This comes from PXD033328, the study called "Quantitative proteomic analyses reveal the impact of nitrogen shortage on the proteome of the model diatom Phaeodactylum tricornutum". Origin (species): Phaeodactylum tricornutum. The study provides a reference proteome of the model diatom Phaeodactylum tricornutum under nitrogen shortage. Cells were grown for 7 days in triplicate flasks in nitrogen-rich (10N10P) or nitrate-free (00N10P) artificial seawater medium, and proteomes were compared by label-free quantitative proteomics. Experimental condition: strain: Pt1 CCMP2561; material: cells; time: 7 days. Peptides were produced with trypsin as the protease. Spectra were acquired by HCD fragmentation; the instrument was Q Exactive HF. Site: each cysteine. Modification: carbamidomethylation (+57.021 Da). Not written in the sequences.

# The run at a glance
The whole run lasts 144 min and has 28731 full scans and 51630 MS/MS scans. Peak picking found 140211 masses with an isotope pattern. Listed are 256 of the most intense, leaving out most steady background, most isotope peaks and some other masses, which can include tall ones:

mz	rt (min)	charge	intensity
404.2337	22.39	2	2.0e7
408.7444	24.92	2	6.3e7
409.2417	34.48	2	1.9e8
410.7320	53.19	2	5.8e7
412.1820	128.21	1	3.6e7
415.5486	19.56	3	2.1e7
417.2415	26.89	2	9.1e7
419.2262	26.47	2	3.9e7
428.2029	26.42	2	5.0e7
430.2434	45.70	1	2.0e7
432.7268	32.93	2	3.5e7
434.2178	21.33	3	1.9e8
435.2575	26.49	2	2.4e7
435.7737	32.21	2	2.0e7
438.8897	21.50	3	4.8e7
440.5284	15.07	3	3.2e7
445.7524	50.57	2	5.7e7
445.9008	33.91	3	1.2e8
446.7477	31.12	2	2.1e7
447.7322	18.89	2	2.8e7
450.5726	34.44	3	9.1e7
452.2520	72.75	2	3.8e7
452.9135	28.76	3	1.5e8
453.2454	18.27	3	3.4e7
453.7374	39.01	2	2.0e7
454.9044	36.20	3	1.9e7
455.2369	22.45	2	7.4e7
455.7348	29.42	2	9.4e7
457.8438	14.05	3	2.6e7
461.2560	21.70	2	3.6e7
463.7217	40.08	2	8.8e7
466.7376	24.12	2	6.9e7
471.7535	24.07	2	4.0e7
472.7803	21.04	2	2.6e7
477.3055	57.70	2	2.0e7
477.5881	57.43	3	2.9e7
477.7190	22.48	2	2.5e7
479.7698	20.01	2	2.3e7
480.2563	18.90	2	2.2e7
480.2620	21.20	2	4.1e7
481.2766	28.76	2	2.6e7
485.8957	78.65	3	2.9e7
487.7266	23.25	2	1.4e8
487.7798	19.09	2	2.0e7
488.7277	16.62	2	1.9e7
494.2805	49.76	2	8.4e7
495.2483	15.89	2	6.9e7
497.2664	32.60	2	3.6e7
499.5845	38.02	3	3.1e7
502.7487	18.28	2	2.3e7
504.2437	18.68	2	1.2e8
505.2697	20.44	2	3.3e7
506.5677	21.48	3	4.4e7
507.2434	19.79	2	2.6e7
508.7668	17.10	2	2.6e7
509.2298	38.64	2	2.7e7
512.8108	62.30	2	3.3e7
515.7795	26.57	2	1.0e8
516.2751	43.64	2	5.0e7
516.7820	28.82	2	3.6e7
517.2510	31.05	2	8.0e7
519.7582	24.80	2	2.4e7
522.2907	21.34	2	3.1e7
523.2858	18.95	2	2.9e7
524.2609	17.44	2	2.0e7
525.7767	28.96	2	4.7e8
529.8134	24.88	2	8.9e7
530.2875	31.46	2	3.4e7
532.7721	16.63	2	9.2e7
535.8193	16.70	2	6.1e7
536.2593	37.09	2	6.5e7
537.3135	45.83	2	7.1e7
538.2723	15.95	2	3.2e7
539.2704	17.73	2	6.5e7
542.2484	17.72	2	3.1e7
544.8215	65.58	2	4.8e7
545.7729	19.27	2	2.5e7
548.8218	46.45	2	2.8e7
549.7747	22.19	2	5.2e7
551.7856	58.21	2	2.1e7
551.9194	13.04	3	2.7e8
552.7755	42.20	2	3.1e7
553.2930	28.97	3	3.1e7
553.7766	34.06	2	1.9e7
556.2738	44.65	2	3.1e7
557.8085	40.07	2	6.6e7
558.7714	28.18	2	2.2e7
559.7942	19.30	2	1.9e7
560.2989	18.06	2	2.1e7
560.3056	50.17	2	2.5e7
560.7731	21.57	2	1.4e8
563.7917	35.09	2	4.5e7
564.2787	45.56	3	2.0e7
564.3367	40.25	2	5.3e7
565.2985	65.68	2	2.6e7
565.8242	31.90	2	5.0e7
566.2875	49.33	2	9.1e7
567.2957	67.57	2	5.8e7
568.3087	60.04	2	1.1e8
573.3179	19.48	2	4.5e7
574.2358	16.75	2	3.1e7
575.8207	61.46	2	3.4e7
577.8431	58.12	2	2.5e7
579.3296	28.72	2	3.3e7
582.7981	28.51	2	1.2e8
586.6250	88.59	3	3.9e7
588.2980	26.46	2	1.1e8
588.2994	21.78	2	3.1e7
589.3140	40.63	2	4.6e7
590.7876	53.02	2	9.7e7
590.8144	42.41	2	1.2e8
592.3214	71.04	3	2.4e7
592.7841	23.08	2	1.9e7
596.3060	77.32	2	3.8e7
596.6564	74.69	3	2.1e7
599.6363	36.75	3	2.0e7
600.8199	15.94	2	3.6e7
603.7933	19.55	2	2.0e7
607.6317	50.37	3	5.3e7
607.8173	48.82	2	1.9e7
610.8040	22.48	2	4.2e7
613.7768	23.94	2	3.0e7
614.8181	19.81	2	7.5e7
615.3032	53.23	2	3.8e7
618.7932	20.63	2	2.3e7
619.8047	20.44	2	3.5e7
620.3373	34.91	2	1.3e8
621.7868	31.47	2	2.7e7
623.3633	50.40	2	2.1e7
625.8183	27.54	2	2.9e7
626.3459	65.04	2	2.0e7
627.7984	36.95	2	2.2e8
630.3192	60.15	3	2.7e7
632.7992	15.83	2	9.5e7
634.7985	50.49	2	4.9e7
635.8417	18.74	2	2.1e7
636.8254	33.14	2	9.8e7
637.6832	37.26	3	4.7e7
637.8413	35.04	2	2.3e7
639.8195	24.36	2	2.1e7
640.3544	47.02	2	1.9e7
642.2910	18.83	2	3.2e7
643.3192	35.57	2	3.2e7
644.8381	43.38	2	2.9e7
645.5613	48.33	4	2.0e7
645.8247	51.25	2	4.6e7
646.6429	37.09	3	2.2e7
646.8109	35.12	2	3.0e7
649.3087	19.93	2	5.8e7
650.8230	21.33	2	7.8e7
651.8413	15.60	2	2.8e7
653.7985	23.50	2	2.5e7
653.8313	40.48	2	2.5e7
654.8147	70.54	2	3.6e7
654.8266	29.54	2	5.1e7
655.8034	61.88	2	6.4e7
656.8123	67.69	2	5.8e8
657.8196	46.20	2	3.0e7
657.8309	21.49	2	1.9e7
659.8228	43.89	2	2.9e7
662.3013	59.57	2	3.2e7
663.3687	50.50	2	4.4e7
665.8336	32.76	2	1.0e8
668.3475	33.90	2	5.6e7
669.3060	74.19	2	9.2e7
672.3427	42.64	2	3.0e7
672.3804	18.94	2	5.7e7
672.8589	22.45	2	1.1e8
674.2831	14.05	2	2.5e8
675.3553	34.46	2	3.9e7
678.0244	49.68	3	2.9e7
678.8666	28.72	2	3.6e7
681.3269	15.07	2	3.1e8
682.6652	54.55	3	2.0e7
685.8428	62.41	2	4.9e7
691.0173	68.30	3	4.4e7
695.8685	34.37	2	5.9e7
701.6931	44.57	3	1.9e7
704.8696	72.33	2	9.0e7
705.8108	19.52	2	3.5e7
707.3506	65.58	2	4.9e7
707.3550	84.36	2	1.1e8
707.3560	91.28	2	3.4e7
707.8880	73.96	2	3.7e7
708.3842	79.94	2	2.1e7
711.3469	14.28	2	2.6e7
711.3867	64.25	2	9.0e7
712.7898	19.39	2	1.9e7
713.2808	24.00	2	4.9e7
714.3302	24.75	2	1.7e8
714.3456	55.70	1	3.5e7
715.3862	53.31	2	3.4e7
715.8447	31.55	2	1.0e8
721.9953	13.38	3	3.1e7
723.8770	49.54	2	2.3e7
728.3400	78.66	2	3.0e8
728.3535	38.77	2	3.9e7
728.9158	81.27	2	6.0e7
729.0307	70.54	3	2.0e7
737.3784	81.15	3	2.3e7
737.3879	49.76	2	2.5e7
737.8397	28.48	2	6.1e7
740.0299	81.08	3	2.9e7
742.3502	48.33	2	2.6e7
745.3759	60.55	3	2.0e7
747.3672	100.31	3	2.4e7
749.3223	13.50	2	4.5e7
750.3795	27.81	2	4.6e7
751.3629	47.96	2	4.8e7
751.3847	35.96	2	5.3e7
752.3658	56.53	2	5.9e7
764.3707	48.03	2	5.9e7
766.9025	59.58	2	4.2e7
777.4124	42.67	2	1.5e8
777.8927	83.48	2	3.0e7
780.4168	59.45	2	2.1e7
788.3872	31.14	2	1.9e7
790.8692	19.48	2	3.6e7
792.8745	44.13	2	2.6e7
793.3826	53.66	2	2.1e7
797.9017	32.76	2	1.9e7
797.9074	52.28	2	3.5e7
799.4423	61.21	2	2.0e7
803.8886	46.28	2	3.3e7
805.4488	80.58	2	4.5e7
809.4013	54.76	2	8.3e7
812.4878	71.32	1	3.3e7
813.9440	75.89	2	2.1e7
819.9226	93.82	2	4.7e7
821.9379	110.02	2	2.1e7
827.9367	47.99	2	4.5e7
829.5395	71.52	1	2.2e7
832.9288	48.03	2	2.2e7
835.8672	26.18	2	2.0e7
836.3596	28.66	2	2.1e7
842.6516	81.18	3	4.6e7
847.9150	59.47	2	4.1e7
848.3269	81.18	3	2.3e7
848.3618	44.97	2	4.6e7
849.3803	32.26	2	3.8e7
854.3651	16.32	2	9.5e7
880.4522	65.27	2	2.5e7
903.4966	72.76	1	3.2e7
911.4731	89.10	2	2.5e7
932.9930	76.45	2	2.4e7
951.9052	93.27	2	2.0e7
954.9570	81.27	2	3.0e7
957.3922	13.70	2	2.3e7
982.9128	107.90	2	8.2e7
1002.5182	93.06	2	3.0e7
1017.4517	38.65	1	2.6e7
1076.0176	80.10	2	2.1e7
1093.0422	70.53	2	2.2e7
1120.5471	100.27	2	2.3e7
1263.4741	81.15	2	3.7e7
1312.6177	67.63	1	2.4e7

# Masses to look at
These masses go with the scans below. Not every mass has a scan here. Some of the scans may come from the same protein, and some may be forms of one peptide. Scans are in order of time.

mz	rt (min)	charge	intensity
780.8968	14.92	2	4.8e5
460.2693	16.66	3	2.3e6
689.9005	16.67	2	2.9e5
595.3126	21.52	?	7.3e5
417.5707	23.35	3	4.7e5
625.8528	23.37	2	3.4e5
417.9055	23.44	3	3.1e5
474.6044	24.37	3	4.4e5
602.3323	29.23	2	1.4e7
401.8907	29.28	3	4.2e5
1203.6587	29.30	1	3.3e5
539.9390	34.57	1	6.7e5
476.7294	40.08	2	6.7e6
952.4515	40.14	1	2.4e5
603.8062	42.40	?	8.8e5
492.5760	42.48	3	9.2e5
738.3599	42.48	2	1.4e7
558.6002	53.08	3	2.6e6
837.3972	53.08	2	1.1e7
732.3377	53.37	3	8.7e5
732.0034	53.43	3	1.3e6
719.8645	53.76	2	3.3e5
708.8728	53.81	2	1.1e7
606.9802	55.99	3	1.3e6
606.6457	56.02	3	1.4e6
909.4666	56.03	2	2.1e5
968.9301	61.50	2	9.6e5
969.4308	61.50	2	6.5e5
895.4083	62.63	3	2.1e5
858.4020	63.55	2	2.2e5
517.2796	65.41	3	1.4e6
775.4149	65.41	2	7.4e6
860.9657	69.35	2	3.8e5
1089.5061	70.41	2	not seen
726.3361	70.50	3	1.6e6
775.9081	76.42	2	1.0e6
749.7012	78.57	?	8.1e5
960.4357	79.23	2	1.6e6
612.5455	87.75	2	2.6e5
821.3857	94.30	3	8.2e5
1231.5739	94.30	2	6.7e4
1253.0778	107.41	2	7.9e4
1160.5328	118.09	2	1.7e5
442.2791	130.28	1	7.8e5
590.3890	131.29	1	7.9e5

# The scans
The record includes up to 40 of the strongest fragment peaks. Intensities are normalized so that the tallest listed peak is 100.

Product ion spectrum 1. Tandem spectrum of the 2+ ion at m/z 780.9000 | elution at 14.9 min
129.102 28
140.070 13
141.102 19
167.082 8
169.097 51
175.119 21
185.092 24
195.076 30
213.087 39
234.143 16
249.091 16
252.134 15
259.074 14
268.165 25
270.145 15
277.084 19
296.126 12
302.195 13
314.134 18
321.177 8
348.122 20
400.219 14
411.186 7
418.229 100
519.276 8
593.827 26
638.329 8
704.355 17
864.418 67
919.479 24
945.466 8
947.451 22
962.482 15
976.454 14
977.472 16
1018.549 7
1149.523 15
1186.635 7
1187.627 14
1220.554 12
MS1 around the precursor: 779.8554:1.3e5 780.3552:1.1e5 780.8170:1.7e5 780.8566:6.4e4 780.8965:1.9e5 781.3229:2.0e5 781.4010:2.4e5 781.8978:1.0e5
Matches: none found

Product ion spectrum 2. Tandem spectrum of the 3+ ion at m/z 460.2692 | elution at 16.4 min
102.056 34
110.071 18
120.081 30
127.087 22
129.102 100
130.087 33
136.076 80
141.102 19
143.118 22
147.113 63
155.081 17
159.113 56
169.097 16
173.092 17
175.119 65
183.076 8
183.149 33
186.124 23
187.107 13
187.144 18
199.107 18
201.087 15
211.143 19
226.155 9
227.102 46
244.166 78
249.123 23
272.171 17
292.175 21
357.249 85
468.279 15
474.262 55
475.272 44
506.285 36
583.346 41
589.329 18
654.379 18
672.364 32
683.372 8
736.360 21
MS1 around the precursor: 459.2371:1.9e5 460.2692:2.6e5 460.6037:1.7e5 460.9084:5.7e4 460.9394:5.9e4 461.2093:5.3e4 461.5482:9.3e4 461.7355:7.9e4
Matches:
- KKEPEIAPEPIK (prob. 90%)
Annotated peaks: 102.056 immonium E, 129.102 b2 2+, 130.087 y1-NH3, 147.113 y1, 292.175 y5 2+, 357.249 y3, 468.279 y4-H2O, 583.346 y5, 654.379 y6

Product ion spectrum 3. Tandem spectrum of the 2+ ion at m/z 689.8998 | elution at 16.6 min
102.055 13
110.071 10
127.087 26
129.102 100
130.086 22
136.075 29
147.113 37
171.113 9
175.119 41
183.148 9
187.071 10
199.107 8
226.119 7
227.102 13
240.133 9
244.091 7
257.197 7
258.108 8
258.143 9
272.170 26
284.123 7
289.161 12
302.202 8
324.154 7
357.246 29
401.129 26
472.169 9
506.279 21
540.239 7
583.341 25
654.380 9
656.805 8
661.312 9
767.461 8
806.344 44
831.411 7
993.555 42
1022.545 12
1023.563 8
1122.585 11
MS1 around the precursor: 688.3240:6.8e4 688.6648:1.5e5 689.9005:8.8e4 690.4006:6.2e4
Same neutral mass as scan 2, in a different charge state and at about the same time. Recurring here: that scan's y1, y3, y5 and y6.
Matches:
- KKEPEIAPEPIK (prob. 99%)
Annotated peaks: 102.055 immonium E, 129.102 y1-H2O, 130.086 y1-NH3, 147.113 y1, 257.197 b2, 324.154 int. PEP, 357.246 y3, 583.341 y5, 654.380 y6, 767.461 y7, 993.555 y9, 1022.545 b9, 1122.585 y10

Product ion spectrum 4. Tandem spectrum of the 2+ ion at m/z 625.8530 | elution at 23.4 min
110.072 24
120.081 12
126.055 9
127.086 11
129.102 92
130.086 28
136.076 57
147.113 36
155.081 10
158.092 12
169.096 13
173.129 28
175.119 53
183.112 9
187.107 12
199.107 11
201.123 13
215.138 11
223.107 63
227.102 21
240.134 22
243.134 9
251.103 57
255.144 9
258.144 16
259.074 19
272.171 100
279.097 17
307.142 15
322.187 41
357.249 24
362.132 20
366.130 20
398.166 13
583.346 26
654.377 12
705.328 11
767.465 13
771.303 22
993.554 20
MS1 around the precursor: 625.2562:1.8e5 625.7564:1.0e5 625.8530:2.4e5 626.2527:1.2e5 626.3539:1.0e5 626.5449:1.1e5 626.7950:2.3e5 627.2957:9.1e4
Relative to scan 3, this peptide measures about 128.09 Da lighter. The peaks in common include that scan's y1, y3, y5, y6, y7 and y9.
Matches:
- KEPEIAPEPIK (prob. 99%)
Annotated peaks: 129.102 y1-H2O, 130.086 y1-NH3, 147.113 y1, 240.134 b2-H2O, 258.144 b2, 357.249 y3, 583.346 y5, 654.377 y6, 767.465 y7, 993.554 y9

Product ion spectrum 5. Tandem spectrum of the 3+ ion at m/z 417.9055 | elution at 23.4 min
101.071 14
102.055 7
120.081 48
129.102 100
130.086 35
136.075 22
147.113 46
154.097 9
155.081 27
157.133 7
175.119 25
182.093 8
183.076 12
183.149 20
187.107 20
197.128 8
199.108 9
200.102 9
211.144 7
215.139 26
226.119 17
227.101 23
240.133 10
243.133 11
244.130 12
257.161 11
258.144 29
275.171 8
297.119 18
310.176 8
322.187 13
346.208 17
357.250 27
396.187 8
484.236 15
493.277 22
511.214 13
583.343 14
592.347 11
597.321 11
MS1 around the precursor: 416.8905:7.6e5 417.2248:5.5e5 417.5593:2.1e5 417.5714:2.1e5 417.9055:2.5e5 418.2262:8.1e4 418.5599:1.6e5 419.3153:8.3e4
Matches:
- KEPEIAPEPIK as its M+1 isotope (prob. 99%)
Annotated peaks: 102.055 immonium E, 129.102 y1-H2O, 130.086 y1-NH3, 147.113 y1, 240.133 b2-H2O, 258.144 b2, 357.250 y3, 484.236 b4, 583.343 y5, 597.321 b5

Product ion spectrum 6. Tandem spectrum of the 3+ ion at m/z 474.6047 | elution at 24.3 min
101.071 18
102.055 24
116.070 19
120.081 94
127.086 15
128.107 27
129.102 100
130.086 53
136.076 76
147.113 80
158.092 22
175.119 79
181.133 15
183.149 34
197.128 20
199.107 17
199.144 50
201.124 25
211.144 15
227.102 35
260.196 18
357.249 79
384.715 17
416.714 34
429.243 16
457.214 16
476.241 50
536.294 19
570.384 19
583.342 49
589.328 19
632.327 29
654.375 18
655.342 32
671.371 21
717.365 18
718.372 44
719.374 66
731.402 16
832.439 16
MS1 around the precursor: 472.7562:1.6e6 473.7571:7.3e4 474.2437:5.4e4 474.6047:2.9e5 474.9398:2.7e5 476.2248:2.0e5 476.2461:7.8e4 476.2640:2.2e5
Compared with scan 2, this peptide measures about 43.01 Da heavier. The peaks in common include scan 2's y1, y3, y5 and y6.
Matches:
- K[Carbamyl]KEPEIAPEPIK (prob. 60%)
- KK[Carbamyl]EPEIAPEPIK (prob. 25%)
- other (prob. 15%)
The doubt is over which residue is modified.
Annotated peaks under the best match: 102.055 immonium E, 129.102 y1-H2O, 130.086 y1-NH3, 147.113 y1, 260.196 y2, 357.249 y3, 384.715 b6 2+, 429.243 b3, 583.342 y5, 654.375 y6, 655.342 b5

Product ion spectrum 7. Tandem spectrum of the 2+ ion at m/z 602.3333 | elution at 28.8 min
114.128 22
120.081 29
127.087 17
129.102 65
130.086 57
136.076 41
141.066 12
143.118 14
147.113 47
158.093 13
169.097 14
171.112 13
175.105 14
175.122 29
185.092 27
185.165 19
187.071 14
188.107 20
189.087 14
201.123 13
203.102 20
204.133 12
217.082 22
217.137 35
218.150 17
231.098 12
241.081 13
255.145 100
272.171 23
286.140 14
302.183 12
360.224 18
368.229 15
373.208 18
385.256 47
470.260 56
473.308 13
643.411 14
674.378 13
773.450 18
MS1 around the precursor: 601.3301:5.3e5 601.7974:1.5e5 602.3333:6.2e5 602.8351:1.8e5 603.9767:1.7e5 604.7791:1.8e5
Matches:
- TTTEQAVIAAAK (prob. 99%)
Annotated peaks: 129.102 y1-H2O, 130.086 y1-NH3, 147.113 y1, 175.105 a2, 185.092 b2-H2O, 201.123 y2-NH3, 203.102 b2, 218.150 y2, 286.140 b3-H2O, 360.224 y4, 473.308 y5, 643.411 y7

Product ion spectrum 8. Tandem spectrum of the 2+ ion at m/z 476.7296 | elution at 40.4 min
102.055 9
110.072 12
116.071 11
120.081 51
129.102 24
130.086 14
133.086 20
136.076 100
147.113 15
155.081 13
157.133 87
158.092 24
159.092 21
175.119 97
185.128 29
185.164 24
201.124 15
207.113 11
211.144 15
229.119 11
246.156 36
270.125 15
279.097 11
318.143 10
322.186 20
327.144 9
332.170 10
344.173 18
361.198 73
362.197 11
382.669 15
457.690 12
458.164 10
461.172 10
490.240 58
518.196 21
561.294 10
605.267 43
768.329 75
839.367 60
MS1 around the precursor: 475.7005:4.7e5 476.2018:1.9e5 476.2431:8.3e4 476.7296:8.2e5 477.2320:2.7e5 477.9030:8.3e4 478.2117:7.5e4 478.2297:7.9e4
Matches:
- LAYDEWR (prob. 99%)
Annotated peaks: 102.055 immonium E, 136.076 immonium Y, 157.133 a2, 158.092 y1-NH3, 159.092 immonium W, 175.119 y1, 185.128 b2, 279.097 int. YD, 344.173 y2-NH3, 361.198 y2, 490.240 y3, 605.267 y4, 768.329 y5, 839.367 y6

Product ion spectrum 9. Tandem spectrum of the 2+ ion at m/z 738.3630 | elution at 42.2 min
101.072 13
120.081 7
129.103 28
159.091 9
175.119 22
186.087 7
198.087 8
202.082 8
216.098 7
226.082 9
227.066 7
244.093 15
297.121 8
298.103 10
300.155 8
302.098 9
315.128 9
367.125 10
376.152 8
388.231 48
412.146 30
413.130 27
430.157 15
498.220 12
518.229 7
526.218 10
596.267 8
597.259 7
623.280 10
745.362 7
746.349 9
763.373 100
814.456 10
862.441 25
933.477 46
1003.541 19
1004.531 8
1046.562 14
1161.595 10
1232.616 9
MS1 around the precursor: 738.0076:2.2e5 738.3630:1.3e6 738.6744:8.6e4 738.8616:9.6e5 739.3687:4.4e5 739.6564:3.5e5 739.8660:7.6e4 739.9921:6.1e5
Matches:
- QDADIAVPYDAAAR (prob. 99%)
Annotated peaks: 101.072 a1, 175.119 y1, 216.098 a2, 226.082 b2-H2O, 227.066 b2-NH3, 244.093 b2, 297.121 b3-H2O, 298.103 b3-NH3, 300.155 int. ADI, 302.098 int. DAD, 315.128 b3, 376.152 int. PYD, 388.231 y4, 412.146 b4-H2O, 413.130 b4-NH3, 430.157 b4, 518.229 int. PYDAA, 526.218 b5-NH3, 596.267 b6-H2O, 745.362 y7-H2O, 746.349 y7-NH3, 763.373 y7, 862.441 y8, 933.477 y9, 1046.562 y10, 1161.595 y11, 1232.616 y12

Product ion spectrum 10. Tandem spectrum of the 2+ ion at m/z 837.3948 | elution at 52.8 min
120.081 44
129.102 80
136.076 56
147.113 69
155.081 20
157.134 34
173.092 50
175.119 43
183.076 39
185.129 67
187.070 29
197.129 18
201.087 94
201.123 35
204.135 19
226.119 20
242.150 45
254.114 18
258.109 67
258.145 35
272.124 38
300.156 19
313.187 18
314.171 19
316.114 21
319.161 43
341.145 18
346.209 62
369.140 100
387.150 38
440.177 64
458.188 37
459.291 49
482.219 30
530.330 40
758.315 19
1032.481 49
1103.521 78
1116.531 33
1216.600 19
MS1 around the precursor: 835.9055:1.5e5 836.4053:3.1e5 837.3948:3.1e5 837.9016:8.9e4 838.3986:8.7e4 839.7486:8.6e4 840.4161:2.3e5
Matches:
- EAADALAEDEEALAQK (prob. 99%)
Annotated peaks: 129.102 y1-H2O, 147.113 y1, 157.134 int. AL-CO, 173.092 a2, 183.076 b2-H2O, 185.129 int. AL, 187.070 int. AD, 201.087 b2, 254.114 b3-H2O, 258.109 int. AAD, 258.145 y2-NH3, 272.124 b3, 300.156 int. DAL, 313.187 int. LAQ, 314.171 int. LAE, 316.114 int. AED, 346.209 y3, 369.140 b4-H2O, 387.150 b4, 440.177 b5-H2O, 458.188 b5, 459.291 y4, 530.330 y5, 1032.481 y9, 1103.521 y10, 1216.600 y11

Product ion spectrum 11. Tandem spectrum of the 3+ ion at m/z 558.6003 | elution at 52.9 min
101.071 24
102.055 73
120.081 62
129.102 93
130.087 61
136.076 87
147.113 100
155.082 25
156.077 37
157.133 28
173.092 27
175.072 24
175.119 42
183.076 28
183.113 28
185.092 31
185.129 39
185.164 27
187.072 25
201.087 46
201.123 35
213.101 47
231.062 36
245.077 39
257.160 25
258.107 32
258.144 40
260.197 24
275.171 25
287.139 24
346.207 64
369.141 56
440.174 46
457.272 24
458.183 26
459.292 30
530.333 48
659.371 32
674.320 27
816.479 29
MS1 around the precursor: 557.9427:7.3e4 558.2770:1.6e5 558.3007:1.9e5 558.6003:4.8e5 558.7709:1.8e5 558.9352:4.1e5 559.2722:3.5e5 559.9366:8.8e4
Same neutral mass as scan 10, in a different charge state and at about the same time. Recurring here: that scan's b2, b5, y1, y3, y4 and y5.
Matches:
- EAADALAEDEEALAQK (prob. 99%)
Annotated peaks: 101.071 immonium Q, 102.055 a1, 129.102 y1-H2O, 130.087 y1-NH3, 147.113 y1, 157.133 int. AL-CO, 173.092 a2, 183.076 b2-H2O, 185.129 int. AL, 187.072 int. AD, 201.087 b2, 245.077 int. ED, 257.160 y2-H2O, 258.107 int. AAD, 258.144 y2-NH3, 275.171 y2, 346.207 y3, 369.141 b4-H2O, 440.174 b5-H2O, 458.183 b5, 459.292 y4, 530.333 y5, 659.371 y6

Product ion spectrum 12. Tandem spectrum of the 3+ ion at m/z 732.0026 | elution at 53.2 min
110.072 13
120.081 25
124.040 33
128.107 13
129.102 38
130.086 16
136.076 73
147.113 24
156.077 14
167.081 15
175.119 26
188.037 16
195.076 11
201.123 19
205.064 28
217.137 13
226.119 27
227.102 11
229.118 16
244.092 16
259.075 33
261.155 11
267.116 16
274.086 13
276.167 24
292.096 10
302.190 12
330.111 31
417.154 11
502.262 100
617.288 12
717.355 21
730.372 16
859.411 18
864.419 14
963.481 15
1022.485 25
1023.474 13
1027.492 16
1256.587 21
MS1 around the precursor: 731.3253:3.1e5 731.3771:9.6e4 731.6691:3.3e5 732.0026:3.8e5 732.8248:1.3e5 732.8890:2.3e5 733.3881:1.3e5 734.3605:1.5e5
Matches:
- EM[Oxidation]ALNEYADLTETEYKEK as its M+1 isotope (prob. 60%)
- other (prob. 40%)
Annotated peaks: 129.102 y1-H2O, 130.086 y1-NH3, 136.076 immonium Y, 147.113 y1, 259.075 b2-H2O, 330.111 b3-H2O, 1023.474 y17-H2O 2+, 1027.492 y8

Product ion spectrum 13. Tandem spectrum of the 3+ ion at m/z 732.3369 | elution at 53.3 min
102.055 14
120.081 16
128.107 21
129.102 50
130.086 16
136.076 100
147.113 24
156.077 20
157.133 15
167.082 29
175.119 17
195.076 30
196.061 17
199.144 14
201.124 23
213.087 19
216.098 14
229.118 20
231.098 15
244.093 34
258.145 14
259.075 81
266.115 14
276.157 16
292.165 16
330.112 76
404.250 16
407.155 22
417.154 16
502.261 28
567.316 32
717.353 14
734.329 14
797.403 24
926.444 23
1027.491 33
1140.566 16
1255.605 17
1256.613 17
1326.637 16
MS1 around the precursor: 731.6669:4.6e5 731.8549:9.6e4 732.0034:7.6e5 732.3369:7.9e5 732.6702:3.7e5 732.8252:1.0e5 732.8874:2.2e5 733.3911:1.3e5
Matches:
- EM[Oxidation]ALNEYADLTETEYKEK as its M+2 isotope (prob. 98%)
Annotated peaks: 102.055 a1, 129.102 y1-H2O, 130.086 y1-NH3, 136.076 immonium Y, 147.113 y1, 201.124 int. DL-CO, 213.087 b2-CH4SO, 216.098 int. NE-CO, 229.118 int. DL, 231.098 int. TE, 244.093 int. NE, 258.145 y2-H2O, 259.075 b2-H2O, 276.157 y2, 292.165 int. YK, 330.112 b3-H2O, 404.250 y3, 407.155 int. NEY, 567.316 y4, 797.403 y6, 926.444 y7, 1027.491 y8, 1140.566 y9, 1255.605 y10, 1256.613 y10 isotope, 1326.637 y11

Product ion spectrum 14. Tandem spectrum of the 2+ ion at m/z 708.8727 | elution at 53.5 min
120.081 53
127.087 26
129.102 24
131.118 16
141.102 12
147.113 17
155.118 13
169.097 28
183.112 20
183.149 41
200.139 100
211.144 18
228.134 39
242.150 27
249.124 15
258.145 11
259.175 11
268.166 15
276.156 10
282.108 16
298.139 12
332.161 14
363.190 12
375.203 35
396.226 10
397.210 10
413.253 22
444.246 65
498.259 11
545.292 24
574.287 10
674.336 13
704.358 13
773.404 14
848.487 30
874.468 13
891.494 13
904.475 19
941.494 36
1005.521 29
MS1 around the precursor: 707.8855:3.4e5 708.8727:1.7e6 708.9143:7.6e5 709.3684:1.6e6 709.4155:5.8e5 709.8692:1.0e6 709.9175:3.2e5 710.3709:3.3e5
Matches:
- NLFTPAVETPAEK (prob. 99%)
Annotated peaks: 120.081 immonium F, 129.102 y1-H2O, 141.102 int. PA-CO, 147.113 y1, 169.097 int. PA, 200.139 a2, 228.134 b2, 249.124 int. FT, 258.145 y2-H2O, 268.166 int. PAV, 276.156 y2, 298.139 int. PAE, 375.203 b3, 397.210 int. PAVE, 444.246 y4, 498.259 int. PAVET, 545.292 y5, 674.336 y6, 773.404 y7, 941.494 y9

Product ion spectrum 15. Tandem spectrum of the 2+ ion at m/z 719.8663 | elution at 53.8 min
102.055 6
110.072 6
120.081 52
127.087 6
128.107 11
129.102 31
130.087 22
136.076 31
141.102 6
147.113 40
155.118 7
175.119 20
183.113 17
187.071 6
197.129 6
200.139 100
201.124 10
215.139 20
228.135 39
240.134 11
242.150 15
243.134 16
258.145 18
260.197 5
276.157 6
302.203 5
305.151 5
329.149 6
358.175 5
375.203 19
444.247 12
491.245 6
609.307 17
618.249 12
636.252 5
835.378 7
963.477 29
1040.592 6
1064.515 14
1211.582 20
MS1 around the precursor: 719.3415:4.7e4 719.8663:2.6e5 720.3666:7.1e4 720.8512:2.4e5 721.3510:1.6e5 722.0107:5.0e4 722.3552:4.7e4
Against scan 14, this peptide measures about 21.99 Da heavier. Recurring here: scan 14's b2, b3, y1, y2 and y4. Moved by the same mass: that scan's y9 to 963.477.
Matches:
- NLFTPAVETPAEK and a sodium ion in place of a proton (+21.982 Da), position not fixed by the fragments (prob. 90%)
Annotated peaks: 102.055 immonium E, 120.081 immonium F, 129.102 y1-H2O, 130.087 y1-NH3, 147.113 y1, 200.139 a2, 228.135 b2, 258.145 y2-H2O, 276.157 y2, 358.175 b3-NH3, 375.203 b3, 444.247 y4, 963.477 y9, 1064.515 y10, 1211.582 y11

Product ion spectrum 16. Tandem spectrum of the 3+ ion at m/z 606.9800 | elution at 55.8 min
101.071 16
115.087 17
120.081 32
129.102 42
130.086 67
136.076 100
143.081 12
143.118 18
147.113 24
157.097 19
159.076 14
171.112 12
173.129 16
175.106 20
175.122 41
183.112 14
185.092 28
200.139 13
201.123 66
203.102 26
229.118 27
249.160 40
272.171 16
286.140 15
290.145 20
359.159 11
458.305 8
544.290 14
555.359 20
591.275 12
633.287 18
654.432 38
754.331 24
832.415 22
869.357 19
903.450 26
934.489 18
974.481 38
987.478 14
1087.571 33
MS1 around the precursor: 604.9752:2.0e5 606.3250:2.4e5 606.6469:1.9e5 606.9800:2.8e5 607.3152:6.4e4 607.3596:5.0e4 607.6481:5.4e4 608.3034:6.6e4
Matches:
- TTTEQAVIAAAKEEAER as its M+1 isotope (prob. 90%)
Annotated peaks: 101.071 immonium Q, 175.106 a2, 175.122 y1, 185.092 b2-H2O, 203.102 b2, 286.140 b3-H2O, 544.290 y10 2+, 633.287 y5, 832.415 y7, 903.450 y8, 974.481 y9, 1087.571 y10

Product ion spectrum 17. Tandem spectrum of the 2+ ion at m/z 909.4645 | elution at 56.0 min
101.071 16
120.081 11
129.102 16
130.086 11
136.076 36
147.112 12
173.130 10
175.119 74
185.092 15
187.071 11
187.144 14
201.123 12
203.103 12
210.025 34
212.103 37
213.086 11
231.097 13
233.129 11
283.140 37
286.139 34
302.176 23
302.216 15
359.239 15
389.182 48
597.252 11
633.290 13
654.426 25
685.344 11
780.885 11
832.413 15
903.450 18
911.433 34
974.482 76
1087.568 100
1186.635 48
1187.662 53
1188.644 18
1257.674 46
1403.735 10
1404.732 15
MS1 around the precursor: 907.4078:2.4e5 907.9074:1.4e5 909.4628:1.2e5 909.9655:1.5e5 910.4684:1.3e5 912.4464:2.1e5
Against scan 7, the neutral mass is about 614.26 Da heavier. The peaks in common include scan 7's b2. Shifted by that mass: that scan's y2 to 832.413 (y7 here), y4 to 974.482 (y9 here), y5 to 1087.568 (y10 here), y7 to 1257.674 (y12 here).
Matches:
- TTTEQAVIAAAKEEAER (prob. 99%)
Annotated peaks: 101.071 immonium Q, 175.119 y1, 185.092 b2-H2O, 203.103 b2, 213.086 int. TE-H2O, 231.097 int. TE, 286.139 b3-H2O, 633.290 y5, 832.413 y7, 903.450 y8, 974.482 y9, 1087.568 y10, 1186.635 y11, 1257.674 y12

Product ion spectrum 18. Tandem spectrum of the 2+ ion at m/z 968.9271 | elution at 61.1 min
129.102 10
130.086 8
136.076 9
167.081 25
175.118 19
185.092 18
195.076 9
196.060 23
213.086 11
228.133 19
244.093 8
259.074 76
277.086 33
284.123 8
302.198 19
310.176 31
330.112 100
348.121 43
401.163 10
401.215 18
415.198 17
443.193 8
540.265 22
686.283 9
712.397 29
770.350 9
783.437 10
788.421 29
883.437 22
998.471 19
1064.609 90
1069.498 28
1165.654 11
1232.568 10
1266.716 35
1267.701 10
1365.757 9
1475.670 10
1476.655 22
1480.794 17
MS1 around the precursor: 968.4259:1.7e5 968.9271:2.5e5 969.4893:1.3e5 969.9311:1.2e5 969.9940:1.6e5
Matches:
- EM[Oxidation]ALNEYADLTETEYK as its M+1 isotope (prob. 95%)
Annotated peaks: 129.102 y1-H2O, 130.086 y1-NH3, 136.076 immonium Y, 213.086 b2-CH4SO, 228.133 int. LN, 244.093 int. NE, 259.074 b2-H2O, 277.086 b2, 284.123 b3-CH4SO, 310.176 y2, 330.112 b3-H2O, 348.121 b3, 443.193 b4-H2O, 540.265 y4, 686.283 b6-H2O, 770.350 y6, 883.437 y7, 998.471 y8, 1069.498 y9, 1232.568 y10, 1475.670 y12

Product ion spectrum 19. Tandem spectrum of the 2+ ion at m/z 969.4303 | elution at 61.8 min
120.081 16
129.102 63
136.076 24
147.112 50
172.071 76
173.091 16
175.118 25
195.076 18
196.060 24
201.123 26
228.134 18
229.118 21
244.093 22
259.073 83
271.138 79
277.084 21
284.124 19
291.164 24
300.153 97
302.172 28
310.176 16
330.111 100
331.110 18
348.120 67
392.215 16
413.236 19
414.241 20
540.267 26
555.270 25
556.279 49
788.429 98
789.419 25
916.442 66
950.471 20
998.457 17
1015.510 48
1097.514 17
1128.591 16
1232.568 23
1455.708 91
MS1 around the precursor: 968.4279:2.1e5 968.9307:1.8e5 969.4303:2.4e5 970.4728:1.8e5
Matches:
- EM[Oxidation]ALNEYADLTETEYK as its M+2 isotope (prob. 85%)
- EM[Oxidation]ALN[Deamidated]EYADLTETEYK as its M+1 isotope (prob. 5%)
The 1 Da shift has two readings: isotope or deamidation.
Annotated peaks under the best match: 129.102 y1-H2O, 136.076 immonium Y, 147.112 y1, 259.073 b2-H2O, 277.084 b2, 284.124 b3-CH4SO, 300.153 int. ADL, 310.176 y2, 330.111 b3-H2O, 348.120 b3, 540.267 y4, 998.457 y8, 1232.568 y10

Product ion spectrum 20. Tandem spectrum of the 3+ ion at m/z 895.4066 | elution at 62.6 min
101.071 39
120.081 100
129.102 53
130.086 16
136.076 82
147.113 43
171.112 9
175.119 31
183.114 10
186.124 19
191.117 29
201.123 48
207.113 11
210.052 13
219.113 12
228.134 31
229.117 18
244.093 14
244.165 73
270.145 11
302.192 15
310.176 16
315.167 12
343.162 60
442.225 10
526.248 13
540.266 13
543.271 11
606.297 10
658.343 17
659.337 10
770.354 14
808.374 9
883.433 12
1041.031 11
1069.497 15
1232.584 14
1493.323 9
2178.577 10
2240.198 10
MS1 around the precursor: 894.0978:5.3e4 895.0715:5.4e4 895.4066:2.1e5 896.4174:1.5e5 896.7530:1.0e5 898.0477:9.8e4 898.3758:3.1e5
Matches:
- FAQDTGKEM[Oxidation]ALNEYADLTETEYK as its M+1 isotope (prob. 80%)
- FAQDTGKEM[Oxidation]ALN[Deamidated]EYADLTETEYK (prob. 5%)
The 1 Da shift has two readings: isotope or deamidation.
Annotated peaks under the best match: 101.071 immonium Q, 120.081 immonium F, 129.102 y1-H2O, 130.086 y1-NH3, 136.076 immonium Y, 147.113 y1, 186.124 int. GK, 191.117 a2, 201.123 int. DL-CO, 219.113 b2, 228.134 int. LN, 229.117 int. DL, 244.093 int. QD, 310.176 y2, 315.167 int. GKE, 442.225 y7 2+, 526.248 y9-H2O 2+, 540.266 y4, 770.354 y6, 883.433 y7, 1069.497 y9, 1232.584 y10

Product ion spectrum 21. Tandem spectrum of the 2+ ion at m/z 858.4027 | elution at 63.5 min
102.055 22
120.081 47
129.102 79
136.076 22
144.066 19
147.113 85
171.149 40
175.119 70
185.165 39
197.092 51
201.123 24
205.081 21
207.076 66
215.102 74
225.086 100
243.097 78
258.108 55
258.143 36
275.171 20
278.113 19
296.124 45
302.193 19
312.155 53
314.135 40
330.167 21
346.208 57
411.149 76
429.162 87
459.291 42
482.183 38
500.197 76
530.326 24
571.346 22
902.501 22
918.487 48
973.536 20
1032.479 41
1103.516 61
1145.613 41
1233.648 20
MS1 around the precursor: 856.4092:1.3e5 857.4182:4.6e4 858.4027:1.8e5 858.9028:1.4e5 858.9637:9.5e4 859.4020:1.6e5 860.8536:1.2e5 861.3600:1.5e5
Compared with scan 11, this peptide measures about 42.01 Da heavier. The peaks in common include scan 11's y1, y2, y3, y4 and y5. Shifted by that mass: that scan's b2 to 243.097, b5 to 500.197.
Matches:
- [Acetyl]-EAADALAEDEEALAQK (prob. 80%)
- other (prob. 20%)
Annotated peaks: 102.055 immonium E, 129.102 y1-H2O, 144.066 a1, 147.113 y1, 215.102 a2, 225.086 b2-H2O, 243.097 b2, 258.108 int. AAD, 258.143 y2-NH3, 275.171 y2, 296.124 b3-H2O, 314.135 b3, 346.208 y3, 411.149 b4-H2O, 429.162 b4, 459.291 y4, 482.183 b5-H2O, 500.197 b5, 530.326 y5, 1032.479 y9, 1103.516 y10

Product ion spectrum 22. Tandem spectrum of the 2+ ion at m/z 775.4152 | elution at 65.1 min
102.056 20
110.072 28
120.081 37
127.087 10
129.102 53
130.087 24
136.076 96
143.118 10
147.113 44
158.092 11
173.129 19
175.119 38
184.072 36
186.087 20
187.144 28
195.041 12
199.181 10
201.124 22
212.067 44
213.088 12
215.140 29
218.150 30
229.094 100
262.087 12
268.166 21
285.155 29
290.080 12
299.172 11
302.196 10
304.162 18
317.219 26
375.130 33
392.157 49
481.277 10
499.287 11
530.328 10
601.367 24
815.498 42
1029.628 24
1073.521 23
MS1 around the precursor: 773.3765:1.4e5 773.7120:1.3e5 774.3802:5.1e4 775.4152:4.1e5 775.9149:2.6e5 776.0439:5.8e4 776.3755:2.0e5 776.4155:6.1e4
Matches:
- NNYETITIANVVAK (prob. 99%)
Annotated peaks: 102.056 immonium E, 129.102 y1-H2O, 130.087 y1-NH3, 136.076 immonium Y, 147.113 y1, 158.092 int. AN-CO, 186.087 int. AN, 187.144 int. TI-CO, 201.124 y2-NH3, 212.067 b2-NH3, 215.140 int. TI, 218.150 y2, 229.094 b2, 285.155 int. ANV, 299.172 int. IAN, 317.219 y3, 375.130 b3-NH3, 392.157 b3, 530.328 y5, 601.367 y6, 815.498 y8, 1029.628 y10

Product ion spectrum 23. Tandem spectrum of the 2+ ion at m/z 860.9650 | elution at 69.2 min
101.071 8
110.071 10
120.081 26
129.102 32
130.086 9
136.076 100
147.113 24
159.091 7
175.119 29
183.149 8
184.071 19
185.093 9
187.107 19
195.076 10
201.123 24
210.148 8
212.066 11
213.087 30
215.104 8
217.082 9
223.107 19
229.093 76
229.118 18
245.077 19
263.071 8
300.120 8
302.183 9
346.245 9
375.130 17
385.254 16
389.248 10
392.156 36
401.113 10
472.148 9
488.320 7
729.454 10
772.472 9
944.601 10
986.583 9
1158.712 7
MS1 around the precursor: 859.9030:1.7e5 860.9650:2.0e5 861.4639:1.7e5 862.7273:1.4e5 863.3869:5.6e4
Relative to scan 22, the neutral mass is about 171.10 Da heavier. Recurring here: that scan's b2, b3 and y1. Moved by the same mass: that scan's y2 to 389.248 (y3 here), y3 to 488.320 (y4 here), y6 to 772.472 (y7 here), y8 to 986.583 (y9 here).
Matches:
- NNYETITIANVVAK[Carbamyl]K (prob. 80%)
- other (prob. 20%)
Annotated peaks: 129.102 y1-H2O, 130.086 y1-NH3, 136.076 immonium Y, 147.113 y1, 212.066 b2-NH3, 229.093 b2, 375.130 b3-NH3, 389.248 y3, 392.156 b3, 488.320 y4, 772.472 y7, 986.583 y9

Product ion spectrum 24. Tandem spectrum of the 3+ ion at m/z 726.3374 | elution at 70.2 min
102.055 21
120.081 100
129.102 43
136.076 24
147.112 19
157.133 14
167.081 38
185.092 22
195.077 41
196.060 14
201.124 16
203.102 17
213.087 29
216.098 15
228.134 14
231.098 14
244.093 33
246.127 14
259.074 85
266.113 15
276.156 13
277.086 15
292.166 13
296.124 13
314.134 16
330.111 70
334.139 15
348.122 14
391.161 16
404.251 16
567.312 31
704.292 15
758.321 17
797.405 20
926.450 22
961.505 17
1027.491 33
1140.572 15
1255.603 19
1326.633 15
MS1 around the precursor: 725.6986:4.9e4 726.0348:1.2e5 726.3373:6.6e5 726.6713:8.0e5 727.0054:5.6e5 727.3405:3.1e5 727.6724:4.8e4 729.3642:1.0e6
Matches:
- EM[Oxidation]ALNEFADLTETEYKEK (prob. 99%)
Annotated peaks: 102.055 a1, 120.081 immonium F, 129.102 y1-H2O, 136.076 immonium Y, 147.112 y1, 203.102 int. TE-CO, 213.087 b2-CH4SO, 216.098 int. NE-CO, 228.134 int. LN, 231.098 int. TE, 244.093 int. NE, 259.074 b2-H2O, 276.156 y2, 277.086 b2, 292.166 int. YK, 330.111 b3-H2O, 334.139 int. FAD, 348.122 b3, 391.161 int. NEF, 404.251 y3, 567.312 y4, 704.292 b6, 797.405 y6, 926.450 y7, 1027.491 y8, 1140.572 y9, 1255.603 y10, 1326.633 y11

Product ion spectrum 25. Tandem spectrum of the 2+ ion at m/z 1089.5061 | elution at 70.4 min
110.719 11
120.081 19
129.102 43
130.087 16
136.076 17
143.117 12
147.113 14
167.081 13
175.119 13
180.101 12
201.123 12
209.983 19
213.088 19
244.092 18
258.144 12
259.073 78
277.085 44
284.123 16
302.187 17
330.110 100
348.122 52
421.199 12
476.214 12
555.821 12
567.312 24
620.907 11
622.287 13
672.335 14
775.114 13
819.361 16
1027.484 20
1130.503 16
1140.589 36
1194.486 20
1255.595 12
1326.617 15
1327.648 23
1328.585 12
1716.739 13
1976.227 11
Matches:
- EM[Oxidation]ALNEFADLTETEYKEK as its M+1 isotope (prob. 90%)
Annotated peaks: 120.081 immonium F, 129.102 y1-H2O, 130.087 y1-NH3, 136.076 immonium Y, 147.113 y1, 213.088 b2-CH4SO, 244.092 int. NE, 258.144 y2-H2O, 259.073 b2-H2O, 277.085 b2, 284.123 b3-CH4SO, 330.110 b3-H2O, 348.122 b3, 567.312 y4, 1027.484 y8, 1140.589 y9, 1255.595 y10, 1326.617 y11

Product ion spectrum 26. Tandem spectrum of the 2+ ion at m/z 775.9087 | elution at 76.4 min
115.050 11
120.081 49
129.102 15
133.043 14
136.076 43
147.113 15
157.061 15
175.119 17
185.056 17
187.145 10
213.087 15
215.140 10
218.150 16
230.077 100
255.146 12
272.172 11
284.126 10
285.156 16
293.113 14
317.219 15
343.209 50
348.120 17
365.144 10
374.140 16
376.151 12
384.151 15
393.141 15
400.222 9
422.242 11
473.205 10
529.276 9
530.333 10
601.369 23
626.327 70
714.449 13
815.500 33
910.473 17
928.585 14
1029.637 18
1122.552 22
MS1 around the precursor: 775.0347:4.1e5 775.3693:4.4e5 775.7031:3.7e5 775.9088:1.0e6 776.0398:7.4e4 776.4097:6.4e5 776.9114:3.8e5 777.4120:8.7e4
Compared with scan 22, this peptide measures about 0.99 Da heavier. Recurring here: that scan's y1, y2, y3, y5, y6, y8 and y10. Shifted by that mass: scan 22's b2 to 230.077, b3 to 393.141.
Matches:
- NN[Deamidated]YETITIANVVAK (prob. 75%)
- N[Deamidated]NYETITIANVVAK (prob. 25%)
The doubt is over which residue is modified.
Annotated peaks under the best match: 129.102 y1-H2O, 136.076 immonium Y, 147.113 y1, 218.150 y2, 230.077 b2, 285.156 int. ANV, 317.219 y3, 365.144 a3, 393.141 b3, 400.222 int. TIAN, 530.333 y5, 601.369 y6, 714.449 y7, 815.500 y8, 928.585 y9, 1029.637 y10

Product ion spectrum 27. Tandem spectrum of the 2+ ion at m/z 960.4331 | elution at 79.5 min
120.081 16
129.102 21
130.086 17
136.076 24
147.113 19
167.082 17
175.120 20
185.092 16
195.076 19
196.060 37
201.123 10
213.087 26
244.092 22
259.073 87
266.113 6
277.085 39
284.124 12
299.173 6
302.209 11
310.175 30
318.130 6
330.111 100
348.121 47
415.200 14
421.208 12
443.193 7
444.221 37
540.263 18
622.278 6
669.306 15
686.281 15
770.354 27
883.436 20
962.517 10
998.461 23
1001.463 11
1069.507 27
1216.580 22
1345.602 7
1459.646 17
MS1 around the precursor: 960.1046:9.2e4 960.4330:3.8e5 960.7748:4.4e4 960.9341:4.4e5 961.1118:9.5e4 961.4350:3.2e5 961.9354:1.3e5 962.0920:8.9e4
Relative to scan 24, this peptide measures about 257.14 Da lighter. The peaks in common include scan 24's b2, b3 and y1. Shifted by that mass: scan 24's y4 to 310.175 (y2 here), y6 to 540.263 (y4 here), y7 to 669.306 (y5 here), y8 to 770.354 (y6 here), y9 to 883.436 (y7 here).
Matches:
- EM[Oxidation]ALNEFADLTETEYK (prob. 99%)
Annotated peaks: 120.081 immonium F, 129.102 y1-H2O, 130.086 y1-NH3, 136.076 immonium Y, 147.113 y1, 213.087 b2-CH4SO, 244.092 int. NE, 259.073 b2-H2O, 277.085 b2, 284.124 b3-CH4SO, 299.173 int. ALN, 310.175 y2, 330.111 b3-H2O, 348.121 b3, 421.208 y3-H2O, 443.193 b4-H2O, 540.263 y4, 669.306 y5, 686.281 b6-H2O, 770.354 y6, 883.436 y7, 998.461 y8, 1069.507 y9, 1216.580 y10, 1345.602 y11, 1459.646 y12

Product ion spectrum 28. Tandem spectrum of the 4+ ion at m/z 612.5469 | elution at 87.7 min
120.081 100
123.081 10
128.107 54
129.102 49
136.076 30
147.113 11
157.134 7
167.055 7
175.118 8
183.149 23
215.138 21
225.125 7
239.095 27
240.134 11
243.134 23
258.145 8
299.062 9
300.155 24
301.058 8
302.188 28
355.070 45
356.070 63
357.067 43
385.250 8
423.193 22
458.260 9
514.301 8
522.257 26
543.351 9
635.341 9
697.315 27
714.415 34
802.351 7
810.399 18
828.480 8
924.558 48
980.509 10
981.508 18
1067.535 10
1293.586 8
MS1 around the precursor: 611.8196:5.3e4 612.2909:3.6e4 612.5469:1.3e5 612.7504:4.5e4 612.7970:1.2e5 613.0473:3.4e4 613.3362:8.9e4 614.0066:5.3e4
Matches:
- KEPDEDRFLAFSDNFLVM[Oxidation]EK as its M+1 isotope (prob. 90%)
Annotated peaks: 120.081 immonium F, 129.102 y1-H2O, 147.113 y1, 240.134 b2-H2O, 258.145 b2, 423.193 y3, 458.260 y4-CH4SO, 522.257 y4, 635.341 y5

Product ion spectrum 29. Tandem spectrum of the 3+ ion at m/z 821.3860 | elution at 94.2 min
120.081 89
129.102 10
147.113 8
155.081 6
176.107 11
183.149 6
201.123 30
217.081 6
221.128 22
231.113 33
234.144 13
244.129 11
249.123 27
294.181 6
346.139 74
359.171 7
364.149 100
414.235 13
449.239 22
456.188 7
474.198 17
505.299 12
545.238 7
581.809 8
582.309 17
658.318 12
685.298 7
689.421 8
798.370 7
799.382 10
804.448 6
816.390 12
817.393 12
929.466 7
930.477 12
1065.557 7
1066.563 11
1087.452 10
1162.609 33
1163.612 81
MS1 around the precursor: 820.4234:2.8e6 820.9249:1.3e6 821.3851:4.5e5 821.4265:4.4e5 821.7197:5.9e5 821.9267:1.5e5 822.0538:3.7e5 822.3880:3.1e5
Matches:
- KDAVPLM[Oxidation]TLNEFGDFSEEEFK (prob. 90%)
Annotated peaks: 120.081 immonium F, 129.102 y1-H2O, 147.113 y1, 244.129 b2, 294.181 y2, 414.235 b4, 1087.452 y9
Apparently also in the isolation window: FTDIPGGFDALSAISK (2+), giving 234.144 y2, 249.123 b2, 364.149 b3, 505.299 y5, 689.421 y7, 804.448 y8, 1065.557 y11, 1162.609 y12

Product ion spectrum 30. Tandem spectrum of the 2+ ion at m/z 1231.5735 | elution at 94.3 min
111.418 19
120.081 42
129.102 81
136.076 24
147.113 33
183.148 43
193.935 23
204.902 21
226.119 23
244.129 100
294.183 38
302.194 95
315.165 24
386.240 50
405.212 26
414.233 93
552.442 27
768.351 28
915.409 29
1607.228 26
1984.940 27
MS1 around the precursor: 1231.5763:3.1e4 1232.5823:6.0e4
The same neutral mass as scan 29, in a different charge state and at about the same time. The peaks in common include that scan's b2, b4, y1 and y2.
Matches:
- KDAVPLM[Oxidation]TLNEFGDFSEEEFK (prob. 90%)
Annotated peaks: 120.081 immonium F, 129.102 y1-H2O, 147.113 y1, 226.119 b2-H2O, 244.129 b2, 294.183 y2, 315.165 b3, 386.240 a4, 405.212 y3-H2O, 414.233 b4, 768.351 y6, 915.409 y7

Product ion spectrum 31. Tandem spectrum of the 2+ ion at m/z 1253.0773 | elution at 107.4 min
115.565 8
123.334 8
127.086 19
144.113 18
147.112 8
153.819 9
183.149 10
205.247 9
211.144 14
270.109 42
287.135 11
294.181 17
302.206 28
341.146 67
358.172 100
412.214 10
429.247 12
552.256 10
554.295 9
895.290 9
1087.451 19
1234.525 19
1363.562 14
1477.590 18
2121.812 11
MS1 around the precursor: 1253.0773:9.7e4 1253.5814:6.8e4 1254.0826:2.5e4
Compared with scan 29, the neutral mass is about 43.00 Da heavier. The peaks in common include that scan's y1, y2 and y9. Shifted by that mass: scan 29's b2 to 287.135.
Matches:
- K[Carbamyl]DAVPLM[Oxidation]TLNEFGDFSEEEFK (prob. 80%)
- [Carbamyl]-KDAVPLM[Oxidation]TLNEFGDFSEEEFK (prob. 10%)
The doubt is over which residue is modified.
Annotated peaks under the best match: 144.113 a1, 147.112 y1, 183.149 int. PL-CO, 211.144 int. PL, 270.109 b2-NH3, 287.135 b2, 294.181 y2, 341.146 b3-NH3, 358.172 b3, 552.256 y4, 554.295 b5, 1087.451 y9, 1234.525 y10, 1363.562 y11, 1477.590 y12

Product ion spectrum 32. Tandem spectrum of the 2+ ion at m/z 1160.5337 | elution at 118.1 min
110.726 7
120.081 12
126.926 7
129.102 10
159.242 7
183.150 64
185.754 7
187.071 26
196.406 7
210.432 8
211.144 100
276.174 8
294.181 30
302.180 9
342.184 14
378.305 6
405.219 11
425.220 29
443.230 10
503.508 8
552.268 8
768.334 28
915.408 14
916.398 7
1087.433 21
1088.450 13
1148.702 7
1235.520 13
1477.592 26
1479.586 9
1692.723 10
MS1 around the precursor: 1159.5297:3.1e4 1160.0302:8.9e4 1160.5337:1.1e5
Matches:
- DAVPLMTLNEFGDFSEEEFK as its M+2 isotope (prob. 90%)
Annotated peaks: 120.081 immonium F, 129.102 y1-H2O, 187.071 b2, 294.181 y2, 342.184 int. PLM, 405.219 y3-H2O, 443.230 int. PLMT, 552.268 y4, 768.334 y6, 915.408 y7, 1477.592 y12

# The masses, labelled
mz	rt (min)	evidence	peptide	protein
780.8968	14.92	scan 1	no label	-
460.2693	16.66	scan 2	KKEPEIAPEPIK	a variant or close relative of Cathepsin propeptide inhibitor domain-containing protein (B7FRH5)
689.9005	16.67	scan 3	KKEPEIAPEPIK	a variant or close relative of Cathepsin propeptide inhibitor domain-containing protein (B7FRH5)
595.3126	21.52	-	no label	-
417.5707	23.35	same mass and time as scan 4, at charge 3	KEPEIAPEPIK	a variant or close relative of Cathepsin propeptide inhibitor domain-containing protein (B7FRH5)
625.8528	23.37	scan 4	KEPEIAPEPIK	a variant or close relative of Cathepsin propeptide inhibitor domain-containing protein (B7FRH5)
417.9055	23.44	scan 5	KEPEIAPEPIK as its M+1 isotope	a variant or close relative of Cathepsin propeptide inhibitor domain-containing protein (B7FRH5)
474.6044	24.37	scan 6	K[Carbamyl]KEPEIAPEPIK (site uncertain)	a variant or close relative of Cathepsin propeptide inhibitor domain-containing protein (B7FRH5)
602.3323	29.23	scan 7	TTTEQAVIAAAK	Cathepsin propeptide inhibitor domain-containing protein (B7FRH5)
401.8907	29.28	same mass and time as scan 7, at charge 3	TTTEQAVIAAAK	Cathepsin propeptide inhibitor domain-containing protein (B7FRH5)
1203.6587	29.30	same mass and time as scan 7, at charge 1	TTTEQAVIAAAK	Cathepsin propeptide inhibitor domain-containing protein (B7FRH5)
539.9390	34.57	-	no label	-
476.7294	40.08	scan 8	LAYDEWR	Cathepsin propeptide inhibitor domain-containing protein (B7FRH5)
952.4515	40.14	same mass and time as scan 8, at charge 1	LAYDEWR	Cathepsin propeptide inhibitor domain-containing protein (B7FRH5)
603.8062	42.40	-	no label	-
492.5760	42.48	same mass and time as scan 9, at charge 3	QDADIAVPYDAAAR	Cathepsin propeptide inhibitor domain-containing protein (B7FRH5)
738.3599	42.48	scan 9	QDADIAVPYDAAAR	Cathepsin propeptide inhibitor domain-containing protein (B7FRH5)
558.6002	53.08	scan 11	EAADALAEDEEALAQK	Cathepsin propeptide inhibitor domain-containing protein (B7FRH5)
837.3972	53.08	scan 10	EAADALAEDEEALAQK	Cathepsin propeptide inhibitor domain-containing protein (B7FRH5)
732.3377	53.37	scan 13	EM[Oxidation]ALNEYADLTETEYKEK as its M+2 isotope	Cathepsin propeptide inhibitor domain-containing protein (B7FRH5)
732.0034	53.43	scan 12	EM[Oxidation]ALNEYADLTETEYKEK as its M+1 isotope (uncertain)	Cathepsin propeptide inhibitor domain-containing protein (B7FRH5), if the peptide is right
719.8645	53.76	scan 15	NLFTPAVETPAEK and a sodium ion in place of a proton (+21.982 Da), position not fixed by the fragments	Cathepsin propeptide inhibitor domain-containing protein (B7FRH5)
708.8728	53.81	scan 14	NLFTPAVETPAEK	Cathepsin propeptide inhibitor domain-containing protein (B7FRH5)
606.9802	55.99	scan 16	TTTEQAVIAAAKEEAER as its M+1 isotope	Cathepsin propeptide inhibitor domain-containing protein (B7FRH5)
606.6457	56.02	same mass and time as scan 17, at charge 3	TTTEQAVIAAAKEEAER	Cathepsin propeptide inhibitor domain-containing protein (B7FRH5)
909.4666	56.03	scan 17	TTTEQAVIAAAKEEAER	Cathepsin propeptide inhibitor domain-containing protein (B7FRH5)
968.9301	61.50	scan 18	EM[Oxidation]ALNEYADLTETEYK as its M+1 isotope	Cathepsin propeptide inhibitor domain-containing protein (B7FRH5)
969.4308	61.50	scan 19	EM[Oxidation]ALNEYADLTETEYK as its M+2 isotope	Cathepsin propeptide inhibitor domain-containing protein (B7FRH5)
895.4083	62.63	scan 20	FAQDTGKEM[Oxidation]ALNEYADLTETEYK as its M+1 isotope (uncertain)	Cathepsin propeptide inhibitor domain-containing protein (B7FRH5)
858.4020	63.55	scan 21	[Acetyl]-EAADALAEDEEALAQK (uncertain)	Cathepsin propeptide inhibitor domain-containing protein (B7FRH5), if the peptide is right
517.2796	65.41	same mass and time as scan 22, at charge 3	NNYETITIANVVAK	Cathepsin propeptide inhibitor domain-containing protein (B7FRH5)
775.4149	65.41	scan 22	NNYETITIANVVAK	Cathepsin propeptide inhibitor domain-containing protein (B7FRH5)
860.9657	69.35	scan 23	NNYETITIANVVAK[Carbamyl]K (uncertain)	Cathepsin propeptide inhibitor domain-containing protein (B7FRH5), if the peptide is right
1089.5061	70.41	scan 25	EM[Oxidation]ALNEFADLTETEYKEK as its M+1 isotope	a variant or close relative of Cathepsin propeptide inhibitor domain-containing protein (B7FRH5)
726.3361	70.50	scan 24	EM[Oxidation]ALNEFADLTETEYKEK	a variant or close relative of Cathepsin propeptide inhibitor domain-containing protein (B7FRH5)
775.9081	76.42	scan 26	NN[Deamidated]YETITIANVVAK (site uncertain)	Cathepsin propeptide inhibitor domain-containing protein (B7FRH5)
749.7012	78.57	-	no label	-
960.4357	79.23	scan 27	EM[Oxidation]ALNEFADLTETEYK	a variant or close relative of Cathepsin propeptide inhibitor domain-containing protein (B7FRH5)
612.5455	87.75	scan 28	KEPDEDRFLAFSDNFLVM[Oxidation]EK as its M+1 isotope	Cathepsin propeptide inhibitor domain-containing protein (B7FRH5)
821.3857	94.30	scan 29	KDAVPLM[Oxidation]TLNEFGDFSEEEFK	Cathepsin propeptide inhibitor domain-containing protein (B7FRH5)
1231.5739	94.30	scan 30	KDAVPLM[Oxidation]TLNEFGDFSEEEFK	Cathepsin propeptide inhibitor domain-containing protein (B7FRH5)
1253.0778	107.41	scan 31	K[Carbamyl]DAVPLM[Oxidation]TLNEFGDFSEEEFK (site uncertain)	Cathepsin propeptide inhibitor domain-containing protein (B7FRH5)
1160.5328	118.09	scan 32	DAVPLMTLNEFGDFSEEEFK as its M+2 isotope	Cathepsin propeptide inhibitor domain-containing protein (B7FRH5)
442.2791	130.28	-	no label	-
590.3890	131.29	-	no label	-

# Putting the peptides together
- Scans 2, 3, 4, 5, 6, 7, 8, 9, 10, 11, 13, 14, 15, 16, 17, 18, 19, 20, 22, 24, 25, 26, 27, 28, 29, 30, 31 and 32: 17 peptides of Cathepsin propeptide inhibitor domain-containing protein (PHATRDRAFT_42494, B7FRH5) or of its close relatives. Scans 12, 21 and 23 may belong here too.